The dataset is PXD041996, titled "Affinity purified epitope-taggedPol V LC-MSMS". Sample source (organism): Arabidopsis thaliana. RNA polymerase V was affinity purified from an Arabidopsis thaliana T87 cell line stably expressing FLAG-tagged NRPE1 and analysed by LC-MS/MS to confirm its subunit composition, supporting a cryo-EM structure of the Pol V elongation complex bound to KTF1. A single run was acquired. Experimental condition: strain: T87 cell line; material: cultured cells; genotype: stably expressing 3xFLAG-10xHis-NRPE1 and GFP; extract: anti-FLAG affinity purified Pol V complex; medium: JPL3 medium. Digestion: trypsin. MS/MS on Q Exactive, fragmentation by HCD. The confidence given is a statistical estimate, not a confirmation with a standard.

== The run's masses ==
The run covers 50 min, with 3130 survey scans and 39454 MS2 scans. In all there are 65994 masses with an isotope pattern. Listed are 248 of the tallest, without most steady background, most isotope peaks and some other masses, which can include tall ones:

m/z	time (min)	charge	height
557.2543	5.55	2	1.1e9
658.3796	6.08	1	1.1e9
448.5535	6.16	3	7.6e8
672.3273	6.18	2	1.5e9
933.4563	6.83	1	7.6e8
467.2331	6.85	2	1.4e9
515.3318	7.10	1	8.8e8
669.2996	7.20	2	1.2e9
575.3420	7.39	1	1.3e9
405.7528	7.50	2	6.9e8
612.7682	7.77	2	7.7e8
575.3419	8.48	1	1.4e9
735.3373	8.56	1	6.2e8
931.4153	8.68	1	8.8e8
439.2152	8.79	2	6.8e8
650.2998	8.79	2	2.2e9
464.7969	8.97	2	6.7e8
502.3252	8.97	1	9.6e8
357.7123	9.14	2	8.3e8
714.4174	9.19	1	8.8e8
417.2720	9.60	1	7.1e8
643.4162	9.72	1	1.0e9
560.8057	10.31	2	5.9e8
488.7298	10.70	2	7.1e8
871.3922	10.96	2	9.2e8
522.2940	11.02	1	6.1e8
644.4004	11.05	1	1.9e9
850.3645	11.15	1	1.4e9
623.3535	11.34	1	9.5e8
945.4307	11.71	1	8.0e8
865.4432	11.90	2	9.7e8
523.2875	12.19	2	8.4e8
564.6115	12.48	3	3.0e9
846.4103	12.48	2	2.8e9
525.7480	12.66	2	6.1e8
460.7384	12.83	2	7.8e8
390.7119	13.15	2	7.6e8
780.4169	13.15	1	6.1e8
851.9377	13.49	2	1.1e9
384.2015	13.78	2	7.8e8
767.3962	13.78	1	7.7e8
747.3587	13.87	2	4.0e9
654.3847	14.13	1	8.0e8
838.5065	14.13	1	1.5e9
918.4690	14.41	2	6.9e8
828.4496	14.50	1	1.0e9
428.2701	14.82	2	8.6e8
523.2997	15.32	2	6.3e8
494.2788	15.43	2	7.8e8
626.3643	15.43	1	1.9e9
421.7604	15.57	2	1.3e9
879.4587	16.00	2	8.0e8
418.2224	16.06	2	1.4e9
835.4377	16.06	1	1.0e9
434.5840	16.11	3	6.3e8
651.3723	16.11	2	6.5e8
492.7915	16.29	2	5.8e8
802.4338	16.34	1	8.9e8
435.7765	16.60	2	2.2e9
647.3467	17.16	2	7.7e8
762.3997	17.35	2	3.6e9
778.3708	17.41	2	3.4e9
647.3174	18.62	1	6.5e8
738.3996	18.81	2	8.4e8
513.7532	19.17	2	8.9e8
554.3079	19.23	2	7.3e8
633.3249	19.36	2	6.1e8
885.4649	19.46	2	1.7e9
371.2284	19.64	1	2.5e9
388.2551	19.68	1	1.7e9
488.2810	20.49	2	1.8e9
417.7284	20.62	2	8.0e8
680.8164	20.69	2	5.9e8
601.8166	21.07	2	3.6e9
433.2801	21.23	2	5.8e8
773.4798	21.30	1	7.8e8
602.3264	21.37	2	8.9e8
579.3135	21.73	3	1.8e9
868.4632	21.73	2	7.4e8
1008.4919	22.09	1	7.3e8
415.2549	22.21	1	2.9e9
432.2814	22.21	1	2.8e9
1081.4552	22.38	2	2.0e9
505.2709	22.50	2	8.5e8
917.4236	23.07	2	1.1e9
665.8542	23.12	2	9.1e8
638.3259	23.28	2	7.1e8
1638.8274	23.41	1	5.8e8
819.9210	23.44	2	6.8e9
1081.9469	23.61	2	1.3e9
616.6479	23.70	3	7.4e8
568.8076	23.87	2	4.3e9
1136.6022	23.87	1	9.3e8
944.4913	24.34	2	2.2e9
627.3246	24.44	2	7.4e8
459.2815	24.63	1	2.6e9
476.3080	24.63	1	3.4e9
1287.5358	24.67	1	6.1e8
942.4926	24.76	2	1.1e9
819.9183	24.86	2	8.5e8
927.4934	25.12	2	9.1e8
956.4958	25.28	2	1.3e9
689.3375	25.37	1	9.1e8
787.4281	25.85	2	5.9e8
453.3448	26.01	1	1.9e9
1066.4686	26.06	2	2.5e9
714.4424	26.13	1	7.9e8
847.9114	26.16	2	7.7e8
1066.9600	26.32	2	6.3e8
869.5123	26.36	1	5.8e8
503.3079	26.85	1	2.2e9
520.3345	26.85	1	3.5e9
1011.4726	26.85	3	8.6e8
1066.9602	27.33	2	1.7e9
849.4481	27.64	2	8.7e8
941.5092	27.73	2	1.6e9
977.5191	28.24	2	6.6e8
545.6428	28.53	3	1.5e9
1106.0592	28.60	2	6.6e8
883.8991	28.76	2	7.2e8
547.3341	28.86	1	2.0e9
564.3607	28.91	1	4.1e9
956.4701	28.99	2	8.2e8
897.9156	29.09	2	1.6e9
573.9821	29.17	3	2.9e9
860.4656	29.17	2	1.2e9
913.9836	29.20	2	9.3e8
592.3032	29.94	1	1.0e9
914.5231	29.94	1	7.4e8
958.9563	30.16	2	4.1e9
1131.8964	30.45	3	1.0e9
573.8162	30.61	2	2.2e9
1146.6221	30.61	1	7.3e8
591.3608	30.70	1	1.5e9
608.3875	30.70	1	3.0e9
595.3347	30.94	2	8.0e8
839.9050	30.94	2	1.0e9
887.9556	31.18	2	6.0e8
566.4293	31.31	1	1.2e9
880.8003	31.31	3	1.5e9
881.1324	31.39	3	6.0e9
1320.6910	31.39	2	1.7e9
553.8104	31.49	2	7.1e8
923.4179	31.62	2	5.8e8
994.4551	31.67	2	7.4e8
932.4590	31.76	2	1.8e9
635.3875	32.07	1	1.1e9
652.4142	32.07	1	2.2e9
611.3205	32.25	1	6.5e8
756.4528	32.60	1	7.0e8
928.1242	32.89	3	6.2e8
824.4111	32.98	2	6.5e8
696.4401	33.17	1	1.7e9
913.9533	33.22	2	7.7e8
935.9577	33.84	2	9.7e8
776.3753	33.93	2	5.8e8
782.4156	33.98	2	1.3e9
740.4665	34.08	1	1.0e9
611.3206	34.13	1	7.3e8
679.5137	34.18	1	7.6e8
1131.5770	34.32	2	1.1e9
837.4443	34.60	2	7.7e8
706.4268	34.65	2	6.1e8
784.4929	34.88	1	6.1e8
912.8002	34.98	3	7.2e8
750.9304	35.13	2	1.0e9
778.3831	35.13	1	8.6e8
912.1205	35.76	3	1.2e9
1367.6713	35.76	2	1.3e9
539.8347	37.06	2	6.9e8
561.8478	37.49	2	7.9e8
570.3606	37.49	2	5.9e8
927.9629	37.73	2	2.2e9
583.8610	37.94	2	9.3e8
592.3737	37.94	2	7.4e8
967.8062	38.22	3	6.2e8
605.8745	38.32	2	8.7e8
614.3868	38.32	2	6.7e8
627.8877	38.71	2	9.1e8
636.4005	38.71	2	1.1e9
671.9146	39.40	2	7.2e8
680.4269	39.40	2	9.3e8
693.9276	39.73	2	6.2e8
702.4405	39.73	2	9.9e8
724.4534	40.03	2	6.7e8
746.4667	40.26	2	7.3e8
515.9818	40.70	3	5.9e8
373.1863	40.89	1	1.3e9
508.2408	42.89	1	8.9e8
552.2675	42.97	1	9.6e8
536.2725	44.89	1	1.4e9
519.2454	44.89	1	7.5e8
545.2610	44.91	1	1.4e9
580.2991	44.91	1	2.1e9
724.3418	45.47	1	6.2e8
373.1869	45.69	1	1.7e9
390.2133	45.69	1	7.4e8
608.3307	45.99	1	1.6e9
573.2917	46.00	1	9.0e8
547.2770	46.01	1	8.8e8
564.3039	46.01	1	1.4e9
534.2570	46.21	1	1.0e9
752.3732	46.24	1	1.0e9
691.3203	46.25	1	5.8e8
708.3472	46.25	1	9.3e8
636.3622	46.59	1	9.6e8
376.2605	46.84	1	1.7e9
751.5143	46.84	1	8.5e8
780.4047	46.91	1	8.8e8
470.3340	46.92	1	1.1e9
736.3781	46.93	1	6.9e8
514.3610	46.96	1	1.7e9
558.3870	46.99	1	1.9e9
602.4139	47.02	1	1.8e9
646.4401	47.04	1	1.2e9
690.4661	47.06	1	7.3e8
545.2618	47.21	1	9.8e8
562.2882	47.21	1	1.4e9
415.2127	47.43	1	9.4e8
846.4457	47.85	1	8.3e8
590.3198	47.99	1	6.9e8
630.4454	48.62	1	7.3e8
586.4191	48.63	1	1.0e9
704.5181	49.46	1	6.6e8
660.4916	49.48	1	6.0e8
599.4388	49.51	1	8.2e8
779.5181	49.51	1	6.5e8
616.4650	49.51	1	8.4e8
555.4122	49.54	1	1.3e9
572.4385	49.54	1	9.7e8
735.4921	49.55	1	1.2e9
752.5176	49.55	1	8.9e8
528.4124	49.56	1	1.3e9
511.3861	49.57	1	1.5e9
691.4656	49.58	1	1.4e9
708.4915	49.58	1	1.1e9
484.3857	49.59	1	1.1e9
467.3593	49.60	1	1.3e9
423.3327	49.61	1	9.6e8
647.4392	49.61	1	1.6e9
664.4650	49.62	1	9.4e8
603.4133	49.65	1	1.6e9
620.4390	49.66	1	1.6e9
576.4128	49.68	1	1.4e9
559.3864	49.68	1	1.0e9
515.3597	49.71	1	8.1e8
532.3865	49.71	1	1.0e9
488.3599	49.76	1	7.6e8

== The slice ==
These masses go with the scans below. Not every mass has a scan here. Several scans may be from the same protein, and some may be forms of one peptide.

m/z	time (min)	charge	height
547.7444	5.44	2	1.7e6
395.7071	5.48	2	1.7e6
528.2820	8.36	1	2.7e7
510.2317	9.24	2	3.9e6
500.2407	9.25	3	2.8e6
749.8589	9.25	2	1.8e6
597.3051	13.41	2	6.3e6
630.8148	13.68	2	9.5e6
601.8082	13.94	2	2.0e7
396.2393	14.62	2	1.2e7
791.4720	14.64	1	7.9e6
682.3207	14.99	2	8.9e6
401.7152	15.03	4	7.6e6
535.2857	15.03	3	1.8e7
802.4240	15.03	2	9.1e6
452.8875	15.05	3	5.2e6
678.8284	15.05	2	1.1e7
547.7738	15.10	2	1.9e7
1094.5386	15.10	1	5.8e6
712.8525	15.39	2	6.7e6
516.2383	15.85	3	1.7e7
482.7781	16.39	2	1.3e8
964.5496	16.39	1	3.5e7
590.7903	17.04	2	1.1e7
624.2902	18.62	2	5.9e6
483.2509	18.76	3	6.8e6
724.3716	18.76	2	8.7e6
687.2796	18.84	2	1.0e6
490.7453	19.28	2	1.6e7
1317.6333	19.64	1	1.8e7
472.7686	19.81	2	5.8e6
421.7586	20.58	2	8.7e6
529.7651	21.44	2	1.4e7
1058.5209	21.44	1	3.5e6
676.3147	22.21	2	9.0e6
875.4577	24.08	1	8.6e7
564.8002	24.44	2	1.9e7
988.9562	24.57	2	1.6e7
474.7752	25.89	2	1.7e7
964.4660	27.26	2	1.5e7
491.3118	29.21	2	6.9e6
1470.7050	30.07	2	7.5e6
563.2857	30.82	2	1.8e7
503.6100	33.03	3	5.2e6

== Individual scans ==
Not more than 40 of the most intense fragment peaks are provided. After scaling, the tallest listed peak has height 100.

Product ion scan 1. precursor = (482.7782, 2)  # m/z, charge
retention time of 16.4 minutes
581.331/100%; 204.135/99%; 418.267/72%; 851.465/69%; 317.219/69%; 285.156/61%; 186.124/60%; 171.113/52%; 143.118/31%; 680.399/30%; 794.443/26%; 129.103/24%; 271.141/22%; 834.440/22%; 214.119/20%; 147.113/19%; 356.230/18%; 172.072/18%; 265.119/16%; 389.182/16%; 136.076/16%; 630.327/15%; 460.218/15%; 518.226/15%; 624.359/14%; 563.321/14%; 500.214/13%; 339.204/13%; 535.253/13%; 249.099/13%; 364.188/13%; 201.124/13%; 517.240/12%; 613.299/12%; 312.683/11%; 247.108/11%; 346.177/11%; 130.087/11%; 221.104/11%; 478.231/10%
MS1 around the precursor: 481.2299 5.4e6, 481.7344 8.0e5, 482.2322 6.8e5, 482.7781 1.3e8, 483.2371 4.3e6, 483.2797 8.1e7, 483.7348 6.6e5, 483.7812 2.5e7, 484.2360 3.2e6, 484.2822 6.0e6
Proposed peptide: LGNVYTIGK
Confidence: 99%
Annotation: y1-H2O = 129.103, y1-NH3 = 130.087, immonium Y = 136.076, a2 = 143.118, y1 = 147.113, b2 = 171.113, int(GN) = 172.072, y2-H2O = 186.124, y4-NH3 2+ = 201.124, y2 = 204.135, int(NV) = 214.119, int(YT-H2O) = 247.108, int(YT) = 265.119, int(GNV) = 271.141, b3 = 285.156, y3 = 317.219, int(VYT-H2O) = 346.177, int(VYT) = 364.188, y4 = 418.267, int(NVYT) = 478.231, y5-H2O = 563.321, y5 = 581.331, b6-H2O = 630.327, y6 = 680.399, y7 = 794.443, y8-NH3 = 834.440, y8 = 851.465

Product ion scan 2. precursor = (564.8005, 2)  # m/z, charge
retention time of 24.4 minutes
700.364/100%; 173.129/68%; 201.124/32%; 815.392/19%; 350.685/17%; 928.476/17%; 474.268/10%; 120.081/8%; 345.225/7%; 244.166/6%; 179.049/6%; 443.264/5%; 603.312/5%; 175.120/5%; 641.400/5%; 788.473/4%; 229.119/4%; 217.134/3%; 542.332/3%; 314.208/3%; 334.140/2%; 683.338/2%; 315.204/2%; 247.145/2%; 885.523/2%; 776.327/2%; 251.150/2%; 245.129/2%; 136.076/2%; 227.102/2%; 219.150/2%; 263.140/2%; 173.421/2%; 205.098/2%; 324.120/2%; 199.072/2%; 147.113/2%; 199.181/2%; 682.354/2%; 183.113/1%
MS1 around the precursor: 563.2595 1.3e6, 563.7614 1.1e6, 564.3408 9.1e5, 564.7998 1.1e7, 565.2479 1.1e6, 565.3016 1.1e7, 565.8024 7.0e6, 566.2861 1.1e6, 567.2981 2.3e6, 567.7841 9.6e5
Proposed peptide: SLLDPEEGIR
Confidence: 99%
Annotation: a2 = 173.129, y1 = 175.120, b2-H2O = 183.113, b2 = 201.124, int(PE) = 227.102, int(LD) = 229.119, b3 = 314.208, y3 = 345.225, y6 2+ = 350.685, y4 = 474.268, y5 = 603.312, y6-H2O = 682.354, y6-NH3 = 683.338, y6 = 700.364, y7 = 815.392, y8 = 928.476

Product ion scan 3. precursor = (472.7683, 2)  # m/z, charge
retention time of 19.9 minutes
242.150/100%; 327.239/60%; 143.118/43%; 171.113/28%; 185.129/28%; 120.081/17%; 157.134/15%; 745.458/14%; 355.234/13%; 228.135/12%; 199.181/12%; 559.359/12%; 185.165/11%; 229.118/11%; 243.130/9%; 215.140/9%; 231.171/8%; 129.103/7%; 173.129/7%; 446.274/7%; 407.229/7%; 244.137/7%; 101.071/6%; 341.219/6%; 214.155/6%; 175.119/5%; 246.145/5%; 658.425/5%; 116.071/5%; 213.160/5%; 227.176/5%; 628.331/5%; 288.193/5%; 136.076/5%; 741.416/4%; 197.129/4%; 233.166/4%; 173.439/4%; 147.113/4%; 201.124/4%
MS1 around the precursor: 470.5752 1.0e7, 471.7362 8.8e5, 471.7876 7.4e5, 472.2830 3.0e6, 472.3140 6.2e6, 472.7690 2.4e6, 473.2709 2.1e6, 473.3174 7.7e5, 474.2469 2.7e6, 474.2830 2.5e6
Proposed peptide: VLERHYK
Confidence: 35%
Other candidates: VLEVLEDK (20%)
The evidence is split between these peptides.
Annotation, assuming the first: y1-H2O = 129.103, immonium Y = 136.076, y1 = 147.113, a2 = 185.165, b2 = 213.160

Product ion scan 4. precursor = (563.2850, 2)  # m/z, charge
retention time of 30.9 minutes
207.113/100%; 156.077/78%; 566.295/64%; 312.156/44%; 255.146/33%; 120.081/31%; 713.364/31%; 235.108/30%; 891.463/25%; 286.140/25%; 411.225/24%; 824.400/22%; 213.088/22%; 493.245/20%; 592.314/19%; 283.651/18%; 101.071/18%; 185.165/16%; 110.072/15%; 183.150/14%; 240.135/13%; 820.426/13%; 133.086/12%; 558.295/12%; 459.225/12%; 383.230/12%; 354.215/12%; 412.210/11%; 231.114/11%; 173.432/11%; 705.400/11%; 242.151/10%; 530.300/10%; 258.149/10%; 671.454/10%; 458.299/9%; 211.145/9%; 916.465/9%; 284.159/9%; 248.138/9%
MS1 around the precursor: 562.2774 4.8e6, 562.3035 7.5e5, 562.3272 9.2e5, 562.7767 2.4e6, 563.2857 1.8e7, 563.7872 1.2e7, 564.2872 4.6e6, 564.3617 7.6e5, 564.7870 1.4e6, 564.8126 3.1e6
Proposed peptide: SFADIVGSMAK
Confidence: 99%
Annotation: immonium F = 120.081, a2 = 207.113, b2 = 235.108, y5 = 493.245, y6 = 592.314, y7 = 705.400, y8 = 820.426, y9 = 891.463

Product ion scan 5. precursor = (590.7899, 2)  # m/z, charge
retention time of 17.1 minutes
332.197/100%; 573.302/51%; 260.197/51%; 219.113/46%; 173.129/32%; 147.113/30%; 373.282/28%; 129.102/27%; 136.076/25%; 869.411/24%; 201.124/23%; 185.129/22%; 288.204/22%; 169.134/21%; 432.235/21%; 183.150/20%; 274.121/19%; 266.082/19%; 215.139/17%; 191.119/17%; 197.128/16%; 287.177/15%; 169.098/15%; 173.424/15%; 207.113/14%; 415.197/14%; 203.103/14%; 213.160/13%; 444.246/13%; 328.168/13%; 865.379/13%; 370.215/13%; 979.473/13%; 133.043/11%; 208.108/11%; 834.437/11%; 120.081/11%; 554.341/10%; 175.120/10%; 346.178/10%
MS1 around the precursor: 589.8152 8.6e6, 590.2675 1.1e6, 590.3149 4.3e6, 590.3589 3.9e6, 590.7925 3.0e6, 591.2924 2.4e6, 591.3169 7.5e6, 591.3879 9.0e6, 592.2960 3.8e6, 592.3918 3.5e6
Proposed peptide: VSC(cam)C(cam)TVDVLK
Confidence: 90%
Annotation: y1-H2O = 129.102, immonium C(cam) = 133.043, y1 = 147.113, b2-H2O = 169.098, y2 = 260.197, y7 = 834.437

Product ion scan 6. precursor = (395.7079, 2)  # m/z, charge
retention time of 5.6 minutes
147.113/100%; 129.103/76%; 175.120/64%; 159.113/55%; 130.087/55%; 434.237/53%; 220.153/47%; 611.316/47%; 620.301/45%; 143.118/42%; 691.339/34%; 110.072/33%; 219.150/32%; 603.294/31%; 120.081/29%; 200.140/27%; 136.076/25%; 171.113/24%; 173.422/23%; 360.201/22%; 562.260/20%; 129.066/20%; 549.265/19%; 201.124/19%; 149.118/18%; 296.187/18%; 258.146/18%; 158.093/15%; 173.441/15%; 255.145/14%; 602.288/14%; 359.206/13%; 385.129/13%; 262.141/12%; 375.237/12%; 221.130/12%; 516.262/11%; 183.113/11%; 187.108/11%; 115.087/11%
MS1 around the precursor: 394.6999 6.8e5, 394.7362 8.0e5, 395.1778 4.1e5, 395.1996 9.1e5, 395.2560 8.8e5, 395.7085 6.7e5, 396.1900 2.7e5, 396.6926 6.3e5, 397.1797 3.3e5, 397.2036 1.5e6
Proposed peptide: VAADTSAR
Confidence: 99%
Annotation: a2 = 143.118, y1-NH3 = 158.093, b2 = 171.113, y1 = 175.120, y4 = 434.237, y5 = 549.265, y6-H2O = 602.288, y6 = 620.301, y7 = 691.339

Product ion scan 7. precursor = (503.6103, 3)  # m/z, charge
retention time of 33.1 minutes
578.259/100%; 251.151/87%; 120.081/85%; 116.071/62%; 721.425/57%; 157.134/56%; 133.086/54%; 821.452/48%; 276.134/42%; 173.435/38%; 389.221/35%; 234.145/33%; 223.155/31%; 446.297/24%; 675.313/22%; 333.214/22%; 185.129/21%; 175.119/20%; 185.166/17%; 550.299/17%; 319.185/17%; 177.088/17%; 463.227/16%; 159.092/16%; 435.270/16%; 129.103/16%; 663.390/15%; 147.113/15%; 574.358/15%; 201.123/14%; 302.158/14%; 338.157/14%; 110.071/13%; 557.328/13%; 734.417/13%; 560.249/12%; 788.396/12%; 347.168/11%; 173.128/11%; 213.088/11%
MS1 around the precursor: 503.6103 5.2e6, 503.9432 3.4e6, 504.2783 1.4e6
Proposed peptide: HLPDDPLFQLVSK
Confidence: 99%
Annotation: immonium H = 110.071, immonium F = 120.081, y1-H2O = 129.103, y1 = 147.113, int(PD) = 213.088, a2 = 223.155, y2 = 234.145, b2 = 251.151, int(FQ) = 276.134, y3 = 333.214, b6 2+ = 338.157, int(LFQ) = 389.221, y4 = 446.297, b4 = 463.227, y5-NH3 = 557.328, b5-H2O = 560.249, y5 = 574.358, b5 = 578.259, b6 = 675.313, y6 = 721.425, b7 = 788.396

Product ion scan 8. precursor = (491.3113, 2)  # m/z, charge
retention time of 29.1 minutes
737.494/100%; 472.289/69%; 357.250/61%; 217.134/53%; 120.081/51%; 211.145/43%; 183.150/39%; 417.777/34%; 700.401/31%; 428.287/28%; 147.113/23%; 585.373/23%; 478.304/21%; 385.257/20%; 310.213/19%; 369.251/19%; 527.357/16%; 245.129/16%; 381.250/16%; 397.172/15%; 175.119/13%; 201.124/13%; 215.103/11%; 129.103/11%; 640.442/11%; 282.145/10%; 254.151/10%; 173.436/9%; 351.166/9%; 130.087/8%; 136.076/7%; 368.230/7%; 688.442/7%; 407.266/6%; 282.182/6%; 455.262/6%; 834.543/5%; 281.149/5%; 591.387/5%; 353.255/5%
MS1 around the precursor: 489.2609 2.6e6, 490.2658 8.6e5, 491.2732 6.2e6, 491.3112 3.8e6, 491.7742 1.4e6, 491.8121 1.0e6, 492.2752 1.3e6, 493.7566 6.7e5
Proposed peptide: FPPLVAPIK
Confidence: 99%
Annotation: immonium F = 120.081, y1-H2O = 129.103, y1-NH3 = 130.087, y1 = 147.113, int(PL-CO) = 183.150, int(PL) = 211.145, a2 = 217.134, b2 = 245.129, int(API) = 282.182, int(PLV) = 310.213, y3 = 357.250, y7 2+ = 369.251, int(PLVA) = 381.250, int(PPLV) = 407.266, y8 2+ = 417.777, y4 = 428.287, b4 = 455.262, int(PPLVA) = 478.304, y5 = 527.357, int(PLVAPI) = 591.387, y6 = 640.442, y7 = 737.494, y8 = 834.543

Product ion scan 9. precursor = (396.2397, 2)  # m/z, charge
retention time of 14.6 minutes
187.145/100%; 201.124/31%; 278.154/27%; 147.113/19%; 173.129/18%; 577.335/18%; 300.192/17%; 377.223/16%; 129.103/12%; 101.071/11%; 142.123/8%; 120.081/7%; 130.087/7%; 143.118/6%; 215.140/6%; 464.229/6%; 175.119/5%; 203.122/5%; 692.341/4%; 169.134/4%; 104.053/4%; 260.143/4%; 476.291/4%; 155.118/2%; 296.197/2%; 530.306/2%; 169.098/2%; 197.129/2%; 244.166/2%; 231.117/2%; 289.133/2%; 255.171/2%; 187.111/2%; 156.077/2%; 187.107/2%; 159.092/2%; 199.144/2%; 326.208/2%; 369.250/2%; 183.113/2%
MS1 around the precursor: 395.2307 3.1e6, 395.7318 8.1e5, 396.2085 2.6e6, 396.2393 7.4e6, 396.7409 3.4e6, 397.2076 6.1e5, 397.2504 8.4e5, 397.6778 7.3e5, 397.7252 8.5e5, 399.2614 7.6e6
Proposed peptide: TITVVMK
Confidence: 99%
Annotation: immonium M = 104.053, y1-H2O = 129.103, y1-NH3 = 130.087, y1 = 147.113, int(TV-CO) = 173.129, int(TV-H2O) = 183.113, a2 = 187.145, b2-H2O = 197.129, int(VV) = 199.144, int(TV) = 201.124, int(VM-CO) = 203.122, b2 = 215.140, int(VM) = 231.117, y2-H2O = 260.143, y2 = 278.154, int(TVV) = 300.192, y3 = 377.223, y4 = 476.291, y5 = 577.335

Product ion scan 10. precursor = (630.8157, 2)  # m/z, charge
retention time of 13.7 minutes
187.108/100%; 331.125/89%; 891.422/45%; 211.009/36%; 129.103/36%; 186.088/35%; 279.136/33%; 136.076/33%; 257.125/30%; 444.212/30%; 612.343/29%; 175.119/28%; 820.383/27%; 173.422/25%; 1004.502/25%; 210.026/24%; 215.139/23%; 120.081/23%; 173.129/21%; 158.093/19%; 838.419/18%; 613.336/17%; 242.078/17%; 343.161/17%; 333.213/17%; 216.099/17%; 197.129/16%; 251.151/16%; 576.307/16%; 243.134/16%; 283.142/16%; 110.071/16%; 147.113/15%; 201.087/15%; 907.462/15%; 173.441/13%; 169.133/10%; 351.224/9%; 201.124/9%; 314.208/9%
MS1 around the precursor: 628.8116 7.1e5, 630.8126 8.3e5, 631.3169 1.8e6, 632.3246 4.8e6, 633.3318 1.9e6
Proposed peptide: NAALAEDVASSGR
Confidence: 99%
Annotation: a2 = 158.093, y1 = 175.119, b2 = 186.088, b3 = 257.125, y6 = 576.307, y8 = 820.383, y9 = 891.422, y10 = 1004.502

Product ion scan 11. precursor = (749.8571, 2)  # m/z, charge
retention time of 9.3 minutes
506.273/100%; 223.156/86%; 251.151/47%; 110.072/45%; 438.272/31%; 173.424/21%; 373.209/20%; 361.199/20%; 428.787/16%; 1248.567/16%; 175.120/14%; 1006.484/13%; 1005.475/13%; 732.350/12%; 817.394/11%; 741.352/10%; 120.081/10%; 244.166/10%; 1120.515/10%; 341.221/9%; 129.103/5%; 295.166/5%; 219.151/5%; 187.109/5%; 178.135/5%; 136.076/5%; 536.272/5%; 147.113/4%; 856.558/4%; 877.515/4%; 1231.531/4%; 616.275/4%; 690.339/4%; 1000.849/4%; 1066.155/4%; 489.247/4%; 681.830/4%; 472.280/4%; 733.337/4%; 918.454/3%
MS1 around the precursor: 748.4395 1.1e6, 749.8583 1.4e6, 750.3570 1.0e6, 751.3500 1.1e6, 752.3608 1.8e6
Proposed peptide: HIQDSTGHEFATR
Confidence: 99%
Annotation: immonium H = 110.072, immonium F = 120.081, y1 = 175.120, a2 = 223.156, b2 = 251.151, b3-H2O = 361.199, y11-NH3 2+ = 616.275, prec-NH3 2+ = 741.352, y7 = 817.394, y8 = 918.454, y9 = 1005.475, y9 iso1 = 1006.484, y10 = 1120.515, y11-NH3 = 1231.531, y11 = 1248.567

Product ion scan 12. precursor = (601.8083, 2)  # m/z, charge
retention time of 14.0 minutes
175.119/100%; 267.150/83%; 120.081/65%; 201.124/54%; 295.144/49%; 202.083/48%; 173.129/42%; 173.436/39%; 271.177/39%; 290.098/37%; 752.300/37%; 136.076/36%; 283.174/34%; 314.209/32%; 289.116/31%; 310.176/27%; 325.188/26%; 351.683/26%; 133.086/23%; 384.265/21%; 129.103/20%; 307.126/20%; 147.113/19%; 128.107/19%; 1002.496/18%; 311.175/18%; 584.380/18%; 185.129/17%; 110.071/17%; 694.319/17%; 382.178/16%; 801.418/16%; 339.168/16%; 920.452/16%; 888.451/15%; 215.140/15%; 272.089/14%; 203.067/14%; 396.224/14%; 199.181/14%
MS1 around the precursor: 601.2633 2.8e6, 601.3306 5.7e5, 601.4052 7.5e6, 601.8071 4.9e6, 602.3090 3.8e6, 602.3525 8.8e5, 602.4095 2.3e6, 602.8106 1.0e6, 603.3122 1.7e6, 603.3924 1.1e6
Proposed peptide: VTNSYQSIYK
Confidence: 99%
Annotation: y1-H2O = 129.103, immonium Y = 136.076, y1 = 147.113, a2 = 173.129, b2 = 201.124, y2 = 310.176, y6 = 801.418, y7 = 888.451, y8 = 1002.496

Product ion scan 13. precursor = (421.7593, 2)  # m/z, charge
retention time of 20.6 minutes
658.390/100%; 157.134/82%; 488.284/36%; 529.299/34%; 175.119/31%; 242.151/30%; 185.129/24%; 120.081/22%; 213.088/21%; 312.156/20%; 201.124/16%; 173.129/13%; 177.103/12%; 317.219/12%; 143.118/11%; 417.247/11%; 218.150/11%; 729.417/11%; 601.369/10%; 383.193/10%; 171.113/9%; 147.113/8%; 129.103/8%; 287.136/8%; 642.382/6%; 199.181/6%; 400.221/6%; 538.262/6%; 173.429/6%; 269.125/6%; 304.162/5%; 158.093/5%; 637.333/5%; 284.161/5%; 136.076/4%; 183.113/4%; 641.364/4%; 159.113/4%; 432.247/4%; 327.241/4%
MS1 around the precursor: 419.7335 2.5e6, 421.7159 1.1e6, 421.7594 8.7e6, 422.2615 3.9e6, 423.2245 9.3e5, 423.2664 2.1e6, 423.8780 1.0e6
Proposed peptide: ALGLALER
Confidence: 99%
Annotation: int(LG-CO) = 143.118, a2 = 157.134, y1-NH3 = 158.093, int(LG) = 171.113, y1 = 175.119, b2 = 185.129, b3 = 242.151, y2-NH3 = 287.136, y2 = 304.162, y3-NH3 = 400.221, y3 = 417.247, y4 = 488.284, y5 = 601.369, y6-NH3 = 641.364, y6 = 658.390

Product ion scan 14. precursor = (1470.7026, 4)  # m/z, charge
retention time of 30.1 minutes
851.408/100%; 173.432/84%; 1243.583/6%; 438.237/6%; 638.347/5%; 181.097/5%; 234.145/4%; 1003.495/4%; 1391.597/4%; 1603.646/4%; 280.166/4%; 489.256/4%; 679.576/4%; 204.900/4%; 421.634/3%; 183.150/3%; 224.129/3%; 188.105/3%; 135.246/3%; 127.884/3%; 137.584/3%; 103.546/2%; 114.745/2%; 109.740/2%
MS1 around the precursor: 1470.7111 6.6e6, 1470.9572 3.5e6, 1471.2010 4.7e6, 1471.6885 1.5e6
Proposed peptide: no confident match

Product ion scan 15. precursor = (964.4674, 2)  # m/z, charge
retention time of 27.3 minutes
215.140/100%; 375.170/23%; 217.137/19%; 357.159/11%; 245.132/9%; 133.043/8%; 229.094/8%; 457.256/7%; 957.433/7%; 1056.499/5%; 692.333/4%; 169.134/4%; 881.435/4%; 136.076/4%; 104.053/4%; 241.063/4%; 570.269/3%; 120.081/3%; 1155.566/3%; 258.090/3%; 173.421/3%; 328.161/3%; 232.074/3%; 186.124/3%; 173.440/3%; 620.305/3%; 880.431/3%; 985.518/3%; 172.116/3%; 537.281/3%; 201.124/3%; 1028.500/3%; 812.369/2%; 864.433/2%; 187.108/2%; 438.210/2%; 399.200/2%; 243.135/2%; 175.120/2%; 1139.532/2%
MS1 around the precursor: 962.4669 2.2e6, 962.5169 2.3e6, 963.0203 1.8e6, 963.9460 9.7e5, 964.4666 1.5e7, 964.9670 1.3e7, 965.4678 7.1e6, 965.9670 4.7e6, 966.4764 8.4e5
Proposed peptide: MIMGSVSNHVVNNVAC(cam)PV
Confidence: 90%
Annotation: immonium M = 104.053, immonium C(cam) = 133.043, int(SV) = 187.108, y2 = 215.140, a2 = 217.137, int(NN) = 229.094, int(AC(cam)) = 232.074, b2 = 245.132, int(C(cam)P) = 258.090, int(VNN) = 328.161, y3-H2O = 357.159, y3 = 375.170, int(NNVA) = 399.200, int(VSNH) = 438.210, b13 2+ = 692.333, b9 = 957.433, a10 = 1028.500, b10 = 1056.499, b11 = 1155.566

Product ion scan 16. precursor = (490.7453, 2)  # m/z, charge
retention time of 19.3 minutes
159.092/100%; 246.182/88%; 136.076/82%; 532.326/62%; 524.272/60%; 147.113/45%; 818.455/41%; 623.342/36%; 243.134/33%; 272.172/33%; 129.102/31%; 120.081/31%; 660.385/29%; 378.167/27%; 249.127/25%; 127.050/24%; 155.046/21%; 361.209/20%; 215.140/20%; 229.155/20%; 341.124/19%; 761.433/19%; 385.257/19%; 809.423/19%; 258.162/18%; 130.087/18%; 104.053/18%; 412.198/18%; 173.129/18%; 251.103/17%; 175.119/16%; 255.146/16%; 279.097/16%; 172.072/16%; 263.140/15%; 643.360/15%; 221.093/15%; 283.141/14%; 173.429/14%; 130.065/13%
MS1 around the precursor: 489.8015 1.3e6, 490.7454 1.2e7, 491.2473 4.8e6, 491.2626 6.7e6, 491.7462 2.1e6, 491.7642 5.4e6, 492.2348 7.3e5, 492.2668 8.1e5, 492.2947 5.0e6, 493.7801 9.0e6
Proposed peptide: GNWVYDVK
Confidence: 99%
Annotation: y1-H2O = 129.102, y1-NH3 = 130.087, immonium Y = 136.076, y1 = 147.113, b2-NH3 = 155.046, immonium W = 159.092, b2 = 172.072, y2-NH3 = 229.155, y2 = 246.182, int(YD-CO) = 251.103, int(VY) = 263.140, int(YD) = 279.097, b3-NH3 = 341.124, y3 = 361.209, int(VYD) = 378.167, y4 = 524.272, y5 = 623.342, y6 = 809.423

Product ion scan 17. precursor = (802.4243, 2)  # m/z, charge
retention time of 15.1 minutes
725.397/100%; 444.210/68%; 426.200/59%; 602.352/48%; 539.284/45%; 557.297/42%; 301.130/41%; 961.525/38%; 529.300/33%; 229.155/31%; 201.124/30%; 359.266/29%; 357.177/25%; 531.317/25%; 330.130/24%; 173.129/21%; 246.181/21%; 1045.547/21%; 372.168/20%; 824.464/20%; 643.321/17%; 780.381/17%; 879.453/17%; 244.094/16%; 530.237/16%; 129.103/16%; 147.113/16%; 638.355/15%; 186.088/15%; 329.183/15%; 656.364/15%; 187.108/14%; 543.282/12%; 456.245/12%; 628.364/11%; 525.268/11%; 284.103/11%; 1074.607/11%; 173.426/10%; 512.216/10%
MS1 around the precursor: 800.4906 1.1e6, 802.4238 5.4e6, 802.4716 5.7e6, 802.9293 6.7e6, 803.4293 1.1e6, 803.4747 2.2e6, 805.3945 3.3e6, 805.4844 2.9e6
Proposed peptide: YHASAIHVPGPEVAR
Confidence: 90%
Annotation: b2 = 301.130, b3 = 372.168, b5 = 530.237, b6 = 643.321, y7 = 725.397, b7 = 780.381, y8 = 824.464, b8 = 879.453, y9 = 961.525, y10 = 1074.607

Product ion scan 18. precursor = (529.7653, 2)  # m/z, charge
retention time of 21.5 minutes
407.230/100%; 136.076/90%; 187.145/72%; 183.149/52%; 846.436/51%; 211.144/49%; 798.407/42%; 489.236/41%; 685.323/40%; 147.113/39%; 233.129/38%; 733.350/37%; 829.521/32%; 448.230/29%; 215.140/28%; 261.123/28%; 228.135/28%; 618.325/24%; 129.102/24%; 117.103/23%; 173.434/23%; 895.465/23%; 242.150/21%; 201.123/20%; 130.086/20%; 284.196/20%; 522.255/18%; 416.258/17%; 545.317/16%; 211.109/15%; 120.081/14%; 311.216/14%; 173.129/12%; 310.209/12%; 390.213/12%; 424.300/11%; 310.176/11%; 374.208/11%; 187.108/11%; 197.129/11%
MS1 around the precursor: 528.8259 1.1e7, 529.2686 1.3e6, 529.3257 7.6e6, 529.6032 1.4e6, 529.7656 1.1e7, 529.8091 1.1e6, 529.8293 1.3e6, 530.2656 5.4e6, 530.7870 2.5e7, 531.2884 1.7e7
Proposed peptide: YPLYDPYK
Confidence: 99%
Annotation: y1-H2O = 129.102, y1-NH3 = 130.086, immonium Y = 136.076, y1 = 147.113, int(PL-CO) = 183.149, int(PL) = 211.144, a2 = 233.129, b2 = 261.123, y2 = 310.176, b3 = 374.208, y3 = 407.230, y7 2+ = 448.230, int(PLYD) = 489.236, y4 = 522.255, y5 = 685.323, y6 = 798.407, y7 = 895.465

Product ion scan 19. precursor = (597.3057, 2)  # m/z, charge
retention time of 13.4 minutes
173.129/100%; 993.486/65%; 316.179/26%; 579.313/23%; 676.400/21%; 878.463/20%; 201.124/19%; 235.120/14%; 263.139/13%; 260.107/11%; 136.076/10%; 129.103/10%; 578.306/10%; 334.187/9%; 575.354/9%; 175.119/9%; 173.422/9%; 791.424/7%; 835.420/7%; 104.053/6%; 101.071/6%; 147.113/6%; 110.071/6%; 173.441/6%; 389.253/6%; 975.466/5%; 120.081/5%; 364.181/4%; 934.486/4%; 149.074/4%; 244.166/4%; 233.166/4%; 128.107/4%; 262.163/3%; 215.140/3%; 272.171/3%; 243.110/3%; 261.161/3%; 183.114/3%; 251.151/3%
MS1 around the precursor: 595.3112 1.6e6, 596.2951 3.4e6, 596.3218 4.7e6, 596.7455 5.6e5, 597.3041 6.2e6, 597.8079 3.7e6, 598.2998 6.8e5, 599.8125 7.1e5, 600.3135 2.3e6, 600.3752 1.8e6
Proposed peptide: TVDSDTSVTIR
Confidence: 99%
Annotation: a2 = 173.129, y1 = 175.119, b2-H2O = 183.114, b2 = 201.124, int(TI) = 215.140, y3 = 389.253, y5 = 575.354, y6 = 676.400, y7 = 791.424, y8 = 878.463, y9-H2O = 975.466, y9 = 993.486

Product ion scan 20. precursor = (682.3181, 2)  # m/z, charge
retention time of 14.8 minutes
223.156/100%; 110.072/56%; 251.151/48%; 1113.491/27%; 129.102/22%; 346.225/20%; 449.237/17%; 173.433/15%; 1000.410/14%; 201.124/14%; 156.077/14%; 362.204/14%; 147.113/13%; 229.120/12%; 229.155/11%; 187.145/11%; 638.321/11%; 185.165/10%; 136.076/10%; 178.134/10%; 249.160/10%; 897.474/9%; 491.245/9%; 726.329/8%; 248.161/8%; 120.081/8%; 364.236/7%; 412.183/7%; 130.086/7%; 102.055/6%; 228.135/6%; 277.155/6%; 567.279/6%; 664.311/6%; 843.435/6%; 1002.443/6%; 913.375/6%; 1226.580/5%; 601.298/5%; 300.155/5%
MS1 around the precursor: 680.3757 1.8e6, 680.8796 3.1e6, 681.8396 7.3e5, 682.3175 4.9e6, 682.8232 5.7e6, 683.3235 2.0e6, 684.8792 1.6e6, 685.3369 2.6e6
Proposed peptide: HILSC(cam)DFENTK
Confidence: 99%
Annotation: immonium E = 102.055, immonium H = 110.072, immonium F = 120.081, y1-H2O = 129.102, y1-NH3 = 130.086, y1 = 147.113, int(LS) = 201.124, a2 = 223.156, y2 = 248.161, b2 = 251.151, b3-H2O = 346.225, y3 = 362.204, b3 = 364.236, y4 = 491.245, y5 = 638.321, b6 = 726.329, y7 = 913.375, y8 = 1000.410, b8 = 1002.443, y9 = 1113.491, y10 = 1226.580

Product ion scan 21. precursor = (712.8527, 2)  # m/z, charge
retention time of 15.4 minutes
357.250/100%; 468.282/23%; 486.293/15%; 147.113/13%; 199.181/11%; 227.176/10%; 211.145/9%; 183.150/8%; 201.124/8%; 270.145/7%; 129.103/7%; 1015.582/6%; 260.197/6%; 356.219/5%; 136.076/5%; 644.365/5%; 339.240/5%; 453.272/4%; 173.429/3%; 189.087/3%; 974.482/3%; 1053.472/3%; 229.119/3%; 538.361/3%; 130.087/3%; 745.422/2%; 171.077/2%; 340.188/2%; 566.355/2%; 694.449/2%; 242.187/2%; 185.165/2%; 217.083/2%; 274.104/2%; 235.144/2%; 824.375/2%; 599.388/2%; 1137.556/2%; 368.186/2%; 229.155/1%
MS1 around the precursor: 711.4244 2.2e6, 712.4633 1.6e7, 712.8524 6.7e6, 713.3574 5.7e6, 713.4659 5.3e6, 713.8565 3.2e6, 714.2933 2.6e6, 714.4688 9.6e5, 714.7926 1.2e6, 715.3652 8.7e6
Proposed peptide: STVYNDTPATIDK
Confidence: 75%
Other candidates: STVYNDTPATLDK (15%)
The I/L forms fit the peaks equally well.
Annotation, assuming the first: y1-H2O = 129.103, y1-NH3 = 130.087, immonium Y = 136.076, y1 = 147.113, b2-H2O = 171.077, b2 = 189.087, b3-H2O = 270.145, y6 = 644.365, y9 = 974.482, y10 = 1137.556

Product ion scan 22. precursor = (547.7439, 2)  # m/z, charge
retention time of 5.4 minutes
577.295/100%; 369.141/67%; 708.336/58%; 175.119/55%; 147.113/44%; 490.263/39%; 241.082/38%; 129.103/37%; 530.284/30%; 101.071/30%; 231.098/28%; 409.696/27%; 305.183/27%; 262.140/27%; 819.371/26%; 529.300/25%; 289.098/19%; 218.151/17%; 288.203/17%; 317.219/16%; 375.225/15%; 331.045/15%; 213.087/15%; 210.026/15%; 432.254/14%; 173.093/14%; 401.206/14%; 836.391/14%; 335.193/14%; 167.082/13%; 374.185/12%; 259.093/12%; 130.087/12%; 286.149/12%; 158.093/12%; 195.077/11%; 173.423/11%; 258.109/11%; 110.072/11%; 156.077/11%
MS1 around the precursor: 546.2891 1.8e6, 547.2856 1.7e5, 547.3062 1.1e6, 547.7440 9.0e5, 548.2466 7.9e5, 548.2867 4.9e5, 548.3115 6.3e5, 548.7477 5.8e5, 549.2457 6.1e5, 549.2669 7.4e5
Proposed peptide: EEQMSGQSAK
Confidence: 99%
Annotation: immonium Q = 101.071, y1-H2O = 129.103, y1-NH3 = 130.087, y1 = 147.113, y2 = 218.151, a2 = 231.098, b2-H2O = 241.082, int(EQ) = 258.109, b2 = 259.093, y3 = 305.183, b3-H2O = 369.141, y8-H2O 2+ = 409.696, y5 = 490.263, y6 = 577.295, y7 = 708.336, y8-NH3 = 819.371, y8 = 836.391

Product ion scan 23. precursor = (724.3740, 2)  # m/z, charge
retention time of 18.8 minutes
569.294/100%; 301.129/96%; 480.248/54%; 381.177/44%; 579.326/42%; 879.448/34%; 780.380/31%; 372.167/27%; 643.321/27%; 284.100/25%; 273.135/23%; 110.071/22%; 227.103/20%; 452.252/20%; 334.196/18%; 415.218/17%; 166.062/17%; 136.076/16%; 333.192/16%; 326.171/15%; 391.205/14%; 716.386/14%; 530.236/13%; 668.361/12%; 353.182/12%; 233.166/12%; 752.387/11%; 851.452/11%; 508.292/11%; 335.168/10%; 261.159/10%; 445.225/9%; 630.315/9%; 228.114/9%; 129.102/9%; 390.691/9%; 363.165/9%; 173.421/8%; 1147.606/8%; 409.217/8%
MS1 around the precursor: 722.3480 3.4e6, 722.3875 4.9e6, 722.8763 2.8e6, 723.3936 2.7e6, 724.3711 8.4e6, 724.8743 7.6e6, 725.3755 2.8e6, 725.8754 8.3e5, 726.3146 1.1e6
Against scan 17, this peptide measures about 156.10 Da lighter. Recurring here: that scan's b2, b3, b5, b6, b7 and b8. Shifted by that mass: that scan's y7 to 569.294 (y6 here), y8 to 668.361 (y7 here).
Proposed peptide: YHASAIHVPGPEVA
Confidence: 99%
Annotation: immonium H = 110.071, immonium Y = 136.076, int(PE) = 227.103, a2 = 273.135, b2 = 301.129, int(PEV) = 326.171, b3 = 372.167, int(PGPE) = 381.177, b7 2+ = 390.691, int(SAIH) = 409.217, y4 = 415.218, int(PGPEV) = 480.248, b5 = 530.236, y6 = 569.294, b12 2+ = 630.315, b6 = 643.321, y7 = 668.361, a7 = 752.387, b7 = 780.380, a8 = 851.452, b8 = 879.448, y12 = 1147.606

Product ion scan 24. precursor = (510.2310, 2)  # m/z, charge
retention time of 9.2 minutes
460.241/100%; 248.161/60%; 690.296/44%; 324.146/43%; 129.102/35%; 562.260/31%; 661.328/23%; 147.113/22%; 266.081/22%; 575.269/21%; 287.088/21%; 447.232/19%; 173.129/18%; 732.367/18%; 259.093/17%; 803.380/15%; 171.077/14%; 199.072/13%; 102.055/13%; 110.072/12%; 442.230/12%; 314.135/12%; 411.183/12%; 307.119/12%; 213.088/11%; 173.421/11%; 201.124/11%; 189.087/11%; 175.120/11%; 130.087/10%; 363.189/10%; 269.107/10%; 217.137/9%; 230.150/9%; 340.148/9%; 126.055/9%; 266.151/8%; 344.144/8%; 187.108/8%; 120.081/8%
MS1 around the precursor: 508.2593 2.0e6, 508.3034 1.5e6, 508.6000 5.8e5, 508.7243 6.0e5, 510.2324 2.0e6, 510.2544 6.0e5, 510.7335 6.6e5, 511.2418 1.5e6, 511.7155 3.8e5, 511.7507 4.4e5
Proposed peptide: ESLDDPDTK
Confidence: 99%
Annotation: a1 = 102.055, y1-H2O = 129.102, y1-NH3 = 130.087, y1 = 147.113, int(SL-CO) = 173.129, a2 = 189.087, b2-H2O = 199.072, int(SL) = 201.124, int(DP) = 213.088, y2-H2O = 230.150, y2 = 248.161, int(PDT) = 314.135, int(LDD) = 344.144, y3 = 363.189, y4-H2O = 442.230, y4 = 460.241, y5 = 575.269, y6 = 690.296, y7 = 803.380

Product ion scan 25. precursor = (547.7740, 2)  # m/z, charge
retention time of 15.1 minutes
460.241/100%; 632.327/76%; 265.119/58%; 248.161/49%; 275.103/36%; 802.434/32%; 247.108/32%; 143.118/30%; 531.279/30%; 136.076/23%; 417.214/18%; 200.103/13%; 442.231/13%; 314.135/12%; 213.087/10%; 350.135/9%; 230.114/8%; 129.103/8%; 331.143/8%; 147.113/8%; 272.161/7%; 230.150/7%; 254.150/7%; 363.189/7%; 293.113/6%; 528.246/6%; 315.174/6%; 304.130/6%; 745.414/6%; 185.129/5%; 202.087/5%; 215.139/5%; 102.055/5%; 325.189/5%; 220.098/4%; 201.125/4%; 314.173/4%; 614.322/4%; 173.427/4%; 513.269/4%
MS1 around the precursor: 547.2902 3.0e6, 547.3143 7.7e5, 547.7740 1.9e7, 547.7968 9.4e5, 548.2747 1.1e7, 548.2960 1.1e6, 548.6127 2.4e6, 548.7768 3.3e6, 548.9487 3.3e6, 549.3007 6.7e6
Proposed peptide: EYGITAPDTK
Confidence: 99%
Annotation: a1 = 102.055, y1-H2O = 129.103, immonium Y = 136.076, y1 = 147.113, int(PD) = 213.087, int(IT) = 215.139, y2-H2O = 230.150, y2 = 248.161, int(GIT-H2O) = 254.150, a2 = 265.119, int(GIT) = 272.161, b2-H2O = 275.103, b2 = 293.113, int(PDT) = 314.135, b3 = 350.135, y3 = 363.189, y4-H2O = 442.231, y4 = 460.241, y5-H2O = 513.269, y5 = 531.279, y6-H2O = 614.322, y6 = 632.327, y7 = 745.414, y8 = 802.434

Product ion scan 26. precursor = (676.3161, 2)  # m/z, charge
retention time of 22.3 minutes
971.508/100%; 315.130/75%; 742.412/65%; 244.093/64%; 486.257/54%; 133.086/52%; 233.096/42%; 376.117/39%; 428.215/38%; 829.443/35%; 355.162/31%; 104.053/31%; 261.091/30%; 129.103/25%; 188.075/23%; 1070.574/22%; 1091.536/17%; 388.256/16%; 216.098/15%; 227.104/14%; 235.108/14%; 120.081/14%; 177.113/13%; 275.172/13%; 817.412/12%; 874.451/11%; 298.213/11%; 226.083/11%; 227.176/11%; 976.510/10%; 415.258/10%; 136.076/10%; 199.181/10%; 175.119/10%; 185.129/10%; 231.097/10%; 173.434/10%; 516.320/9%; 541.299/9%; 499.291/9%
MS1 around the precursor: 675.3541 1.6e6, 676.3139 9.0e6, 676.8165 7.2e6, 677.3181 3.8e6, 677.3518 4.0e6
Proposed peptide: MEDFSPEQLGAK
Confidence: 99%
Annotation: immonium M = 104.053, immonium F = 120.081, y1-H2O = 129.103, a2 = 233.096, b2 = 261.091, y3 = 275.172, int(PEQ) = 355.162, b3 = 376.117, y4 = 388.256, int(EQLG) = 428.215, y5-NH3 = 499.291, y7 = 742.412, y8 = 829.443, y9 = 976.510, y10 = 1091.536

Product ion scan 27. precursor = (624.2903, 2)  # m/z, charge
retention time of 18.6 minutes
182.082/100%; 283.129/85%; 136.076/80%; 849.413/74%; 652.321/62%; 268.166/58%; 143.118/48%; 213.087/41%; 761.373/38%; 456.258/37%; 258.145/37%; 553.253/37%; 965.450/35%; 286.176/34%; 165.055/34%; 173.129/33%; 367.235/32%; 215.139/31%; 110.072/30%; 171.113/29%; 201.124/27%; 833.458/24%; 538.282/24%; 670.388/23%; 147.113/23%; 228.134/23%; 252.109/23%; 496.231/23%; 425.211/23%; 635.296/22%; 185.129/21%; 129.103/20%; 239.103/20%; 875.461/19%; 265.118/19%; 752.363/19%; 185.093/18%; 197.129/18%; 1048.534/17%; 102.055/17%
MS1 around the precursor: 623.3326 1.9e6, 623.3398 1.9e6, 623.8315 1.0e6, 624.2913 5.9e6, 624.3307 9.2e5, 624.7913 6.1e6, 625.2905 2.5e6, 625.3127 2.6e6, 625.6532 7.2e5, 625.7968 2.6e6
Proposed peptide: VGPFHNPSETY
Confidence: 85%
Annotation: immonium E = 102.055, immonium H = 110.072, a2 = 129.103, immonium Y = 136.076, y1 = 182.082, y2-H2O = 265.118, y2 = 283.129, int(PFHN) = 496.231, b5 = 538.282, b6-NH3 = 635.296, b6 = 652.321, b9 = 965.450

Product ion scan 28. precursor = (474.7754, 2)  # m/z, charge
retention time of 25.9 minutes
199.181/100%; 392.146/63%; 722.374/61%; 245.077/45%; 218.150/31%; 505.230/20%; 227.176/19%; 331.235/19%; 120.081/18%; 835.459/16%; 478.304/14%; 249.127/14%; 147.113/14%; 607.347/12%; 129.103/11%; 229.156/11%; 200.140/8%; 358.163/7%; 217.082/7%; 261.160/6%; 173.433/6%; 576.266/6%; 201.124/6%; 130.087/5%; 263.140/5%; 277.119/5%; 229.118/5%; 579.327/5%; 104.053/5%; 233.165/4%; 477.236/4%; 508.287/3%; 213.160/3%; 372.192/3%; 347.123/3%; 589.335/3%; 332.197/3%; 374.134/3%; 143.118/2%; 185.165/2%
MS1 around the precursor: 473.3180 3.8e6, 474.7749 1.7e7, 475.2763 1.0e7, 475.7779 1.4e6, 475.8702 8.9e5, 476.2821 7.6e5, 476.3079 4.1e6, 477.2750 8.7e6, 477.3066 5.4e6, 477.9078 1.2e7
Proposed peptide: LIDEFLAK
Confidence: 99%
Annotation: immonium F = 120.081, y1-H2O = 129.103, y1-NH3 = 130.087, y1 = 147.113, a2 = 199.181, y2-H2O = 200.140, y2-NH3 = 201.124, int(DE-CO) = 217.082, y2 = 218.150, b2 = 227.176, int(ID) = 229.118, int(FL-CO) = 233.165, int(DE) = 245.077, int(FL) = 261.160, int(EF) = 277.119, y3 = 331.235, int(FLA) = 332.197, int(IDE) = 358.163, int(DEF-H2O) = 374.134, int(DEF) = 392.146, y4 = 478.304, int(IDEF) = 505.230, y5-H2O = 589.335, y5 = 607.347, y6 = 722.374, y7 = 835.459

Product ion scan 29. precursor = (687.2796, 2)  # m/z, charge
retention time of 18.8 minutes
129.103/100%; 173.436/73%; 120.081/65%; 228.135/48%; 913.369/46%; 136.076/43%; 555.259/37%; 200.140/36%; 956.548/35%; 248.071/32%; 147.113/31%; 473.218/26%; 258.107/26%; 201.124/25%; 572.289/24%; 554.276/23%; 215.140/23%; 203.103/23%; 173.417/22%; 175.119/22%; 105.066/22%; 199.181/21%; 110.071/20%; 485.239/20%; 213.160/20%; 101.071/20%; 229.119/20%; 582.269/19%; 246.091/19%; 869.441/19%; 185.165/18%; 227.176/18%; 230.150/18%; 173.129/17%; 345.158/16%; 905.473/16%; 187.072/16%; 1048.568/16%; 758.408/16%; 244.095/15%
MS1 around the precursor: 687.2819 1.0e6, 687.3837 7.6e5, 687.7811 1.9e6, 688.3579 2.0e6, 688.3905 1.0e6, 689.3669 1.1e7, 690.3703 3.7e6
Proposed peptide: SC(cam)NVSEDFEMR
Confidence: 90%
Annotation: immonium F = 120.081, y1 = 175.119, b2 = 248.071, y4 = 582.269, y7 = 913.369

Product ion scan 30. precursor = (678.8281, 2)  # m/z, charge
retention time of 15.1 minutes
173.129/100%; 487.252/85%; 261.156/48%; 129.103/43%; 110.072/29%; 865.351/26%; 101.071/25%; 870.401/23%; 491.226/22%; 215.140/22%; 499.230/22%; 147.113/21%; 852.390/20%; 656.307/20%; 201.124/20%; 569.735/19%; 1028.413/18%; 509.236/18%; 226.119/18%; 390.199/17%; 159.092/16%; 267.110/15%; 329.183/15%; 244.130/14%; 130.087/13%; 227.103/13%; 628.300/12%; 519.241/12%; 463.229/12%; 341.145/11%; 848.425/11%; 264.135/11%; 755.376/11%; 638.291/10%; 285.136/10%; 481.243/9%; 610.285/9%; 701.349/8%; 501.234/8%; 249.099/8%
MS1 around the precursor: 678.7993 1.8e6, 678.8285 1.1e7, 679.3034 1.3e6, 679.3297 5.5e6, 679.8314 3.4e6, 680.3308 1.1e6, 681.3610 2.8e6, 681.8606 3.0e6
Proposed peptide: EIEHFVDPENK
Confidence: 99%
Annotation: immonium H = 110.072, y1-H2O = 129.103, y1-NH3 = 130.087, y1 = 147.113, a2 = 215.140, int(PE) = 227.103, y2-NH3 = 244.130, int(EH-H2O) = 249.099, y2 = 261.156, int(EH) = 267.110, int(HF) = 285.136, int(PEN) = 341.145, y3 = 390.199, a4 = 481.243, y4 = 487.252, b4-H2O = 491.226, int(HFVD) = 499.230, b4 = 509.236, b5-H2O = 638.291, b5 = 656.307, y6 = 701.349, b6 = 755.376, y7 = 848.425, b7-H2O = 852.390, b7 = 870.401

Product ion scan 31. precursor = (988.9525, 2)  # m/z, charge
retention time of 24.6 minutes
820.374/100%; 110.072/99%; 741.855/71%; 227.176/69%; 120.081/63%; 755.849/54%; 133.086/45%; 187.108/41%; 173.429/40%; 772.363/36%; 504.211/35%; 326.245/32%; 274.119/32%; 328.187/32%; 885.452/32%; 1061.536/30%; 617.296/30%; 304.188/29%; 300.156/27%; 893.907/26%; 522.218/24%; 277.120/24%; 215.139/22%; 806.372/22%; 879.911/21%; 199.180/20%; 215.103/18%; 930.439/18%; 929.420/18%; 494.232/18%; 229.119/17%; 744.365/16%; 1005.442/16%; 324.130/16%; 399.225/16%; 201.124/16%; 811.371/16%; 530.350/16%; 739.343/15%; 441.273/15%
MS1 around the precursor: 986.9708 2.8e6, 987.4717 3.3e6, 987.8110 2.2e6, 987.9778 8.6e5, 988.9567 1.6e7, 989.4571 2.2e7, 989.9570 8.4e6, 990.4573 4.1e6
Proposed peptide: GSFETIHIQDSTGHEFAT
Confidence: 80%
Annotation: immonium H = 110.072, immonium F = 120.081, int(TI) = 215.139, b3-H2O = 274.119, int(FE) = 277.120, int(GHE) = 324.130, b5-H2O = 504.211, b5 = 522.218, b6-H2O = 617.296, a7 = 744.365, b14 2+ = 755.849, b7 = 772.363, b15-H2O 2+ = 811.371, b15 2+ = 820.374, b8 = 885.452, b16 2+ = 893.907, b17 2+ = 929.420

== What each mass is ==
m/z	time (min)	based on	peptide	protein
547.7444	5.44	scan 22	EEQMSGQSAK	At1g29880
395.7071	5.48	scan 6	VAADTSAR	AHASS2
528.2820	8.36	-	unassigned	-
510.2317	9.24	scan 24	ESLDDPDTK	CSY3 (or a close relative)
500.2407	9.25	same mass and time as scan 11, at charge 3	HIQDSTGHEFATR	RPS4A (or a close relative)
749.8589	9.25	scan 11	HIQDSTGHEFATR	RPS4A (or a close relative)
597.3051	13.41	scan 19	TVDSDTSVTIR	At1g29880
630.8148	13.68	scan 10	NAALAEDVASSGR	GC6
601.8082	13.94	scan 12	VTNSYQSIYK	GrpE protein homolog (Q9XQC7)
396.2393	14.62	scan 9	TITVVMK	hypothetical protein (A0A384KJY5)
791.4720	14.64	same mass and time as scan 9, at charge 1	TITVVMK	hypothetical protein (A0A384KJY5)
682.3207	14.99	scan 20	HILSC(cam)DFENTK	F23O10.17
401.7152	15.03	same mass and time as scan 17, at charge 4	YHASAIHVPGPEVAR	NIT1
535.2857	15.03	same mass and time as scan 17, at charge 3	YHASAIHVPGPEVAR	NIT1
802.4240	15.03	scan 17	YHASAIHVPGPEVAR	NIT1
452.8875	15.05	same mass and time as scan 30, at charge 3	EIEHFVDPENK	At1g29880
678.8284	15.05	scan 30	EIEHFVDPENK	At1g29880
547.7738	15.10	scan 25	EYGITAPDTK	At1g29880
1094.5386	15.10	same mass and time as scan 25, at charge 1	EYGITAPDTK	At1g29880
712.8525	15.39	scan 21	STVYNDTPATIDK (I or L uncertain)	NIT1 (or a close relative)
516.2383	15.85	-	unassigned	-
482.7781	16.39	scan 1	LGNVYTIGK	RPS4A (or a close relative)
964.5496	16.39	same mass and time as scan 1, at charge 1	LGNVYTIGK	RPS4A (or a close relative)
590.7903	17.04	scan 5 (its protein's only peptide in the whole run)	VSC(cam)C(cam)TVDVLK	DNA polymerase alpha subunit B (Q9FXC8) (rests on one peptide)
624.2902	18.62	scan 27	VGPFHNPSETY	TMN3 (or a close relative)
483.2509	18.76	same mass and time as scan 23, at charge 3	YHASAIHVPGPEVA	NIT1
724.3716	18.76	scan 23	YHASAIHVPGPEVA	NIT1
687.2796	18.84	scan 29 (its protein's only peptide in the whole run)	SC(cam)NVSEDFEMR	PYL1 (rests on one peptide)
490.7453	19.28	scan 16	GNWVYDVK	TBL39
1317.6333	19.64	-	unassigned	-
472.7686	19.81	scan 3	VLERHYK (only a guess)	-
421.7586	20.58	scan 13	ALGLALER	CSY4
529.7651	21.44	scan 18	YPLYDPYK	TBL39
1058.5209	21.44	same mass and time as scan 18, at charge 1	YPLYDPYK	TBL39
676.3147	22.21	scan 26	MEDFSPEQLGAK	At1g29880
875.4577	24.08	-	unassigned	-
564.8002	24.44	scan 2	SLLDPEEGIR	CSY4
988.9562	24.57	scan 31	GSFETIHIQDSTGHEFAT (uncertain)	RPS4A (or a close relative), if the peptide is right
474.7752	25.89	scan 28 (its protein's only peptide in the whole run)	LIDEFLAK	TRAPPC3 (rests on one peptide)
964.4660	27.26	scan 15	MIMGSVSNHVVNNVAC(cam)PV	hypothetical protein (A0A384KJY5)
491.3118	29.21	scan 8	FPPLVAPIK	At1g29880
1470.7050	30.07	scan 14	unassigned	-
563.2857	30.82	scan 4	SFADIVGSMAK	F23O10.17
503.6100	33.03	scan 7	HLPDDPLFQLVSK	CSY4 (or a close relative)

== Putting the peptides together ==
- Scans 1 and 11: 2 peptides of Small ribosomal subunit protein eS4z (RPS4A, Q93VH9). These scans cover residues 209-230 of its 261 residues. Each could also come from a close relative. Scan 31 may belong here too.
- Scans 2, 7 and 13: 3 peptides of Citrate synthase 4, mitochondrial (CSY4, P20115). These scans cover residues 91-100, 374-386 and 448-455 of its 474 residues. 1 of the peptides could also come from a close relative.
- Scans 4 and 20: 2 peptides of At1g69250 (F23O10.17, Q9LDI9). These scans cover residues 63-73 and 217-227 of its 427 residues.
- Scans 8, 19, 22, 25, 26 and 30: 6 peptides of Glycine--tRNA ligase, mitochondrial 1 (At1g29880, O23627). These scans cover residues 243-254, 257-266, 347-357, 376-385, 609-617 and 673-683 of its 729 residues.
- Scans 9 and 15: 2 peptides of hypothetical protein (At3g17020, A0A384KJY5). These scans cover residues 98-104 and 139-156 of its 163 residues.
- Scans 16 and 18: 2 peptides of Protein trichome birefringence-like 39 (TBL39, Q9SIN2). These scans cover residues 52-67 of its 367 residues.
- Scans 17, 21 and 23: 3 peptides of Nitrilase 1 (NIT1, P32961). These scans cover residues 33-45 and 95-109 of its 346 residues. 1 of the peptides could also come from a close relative.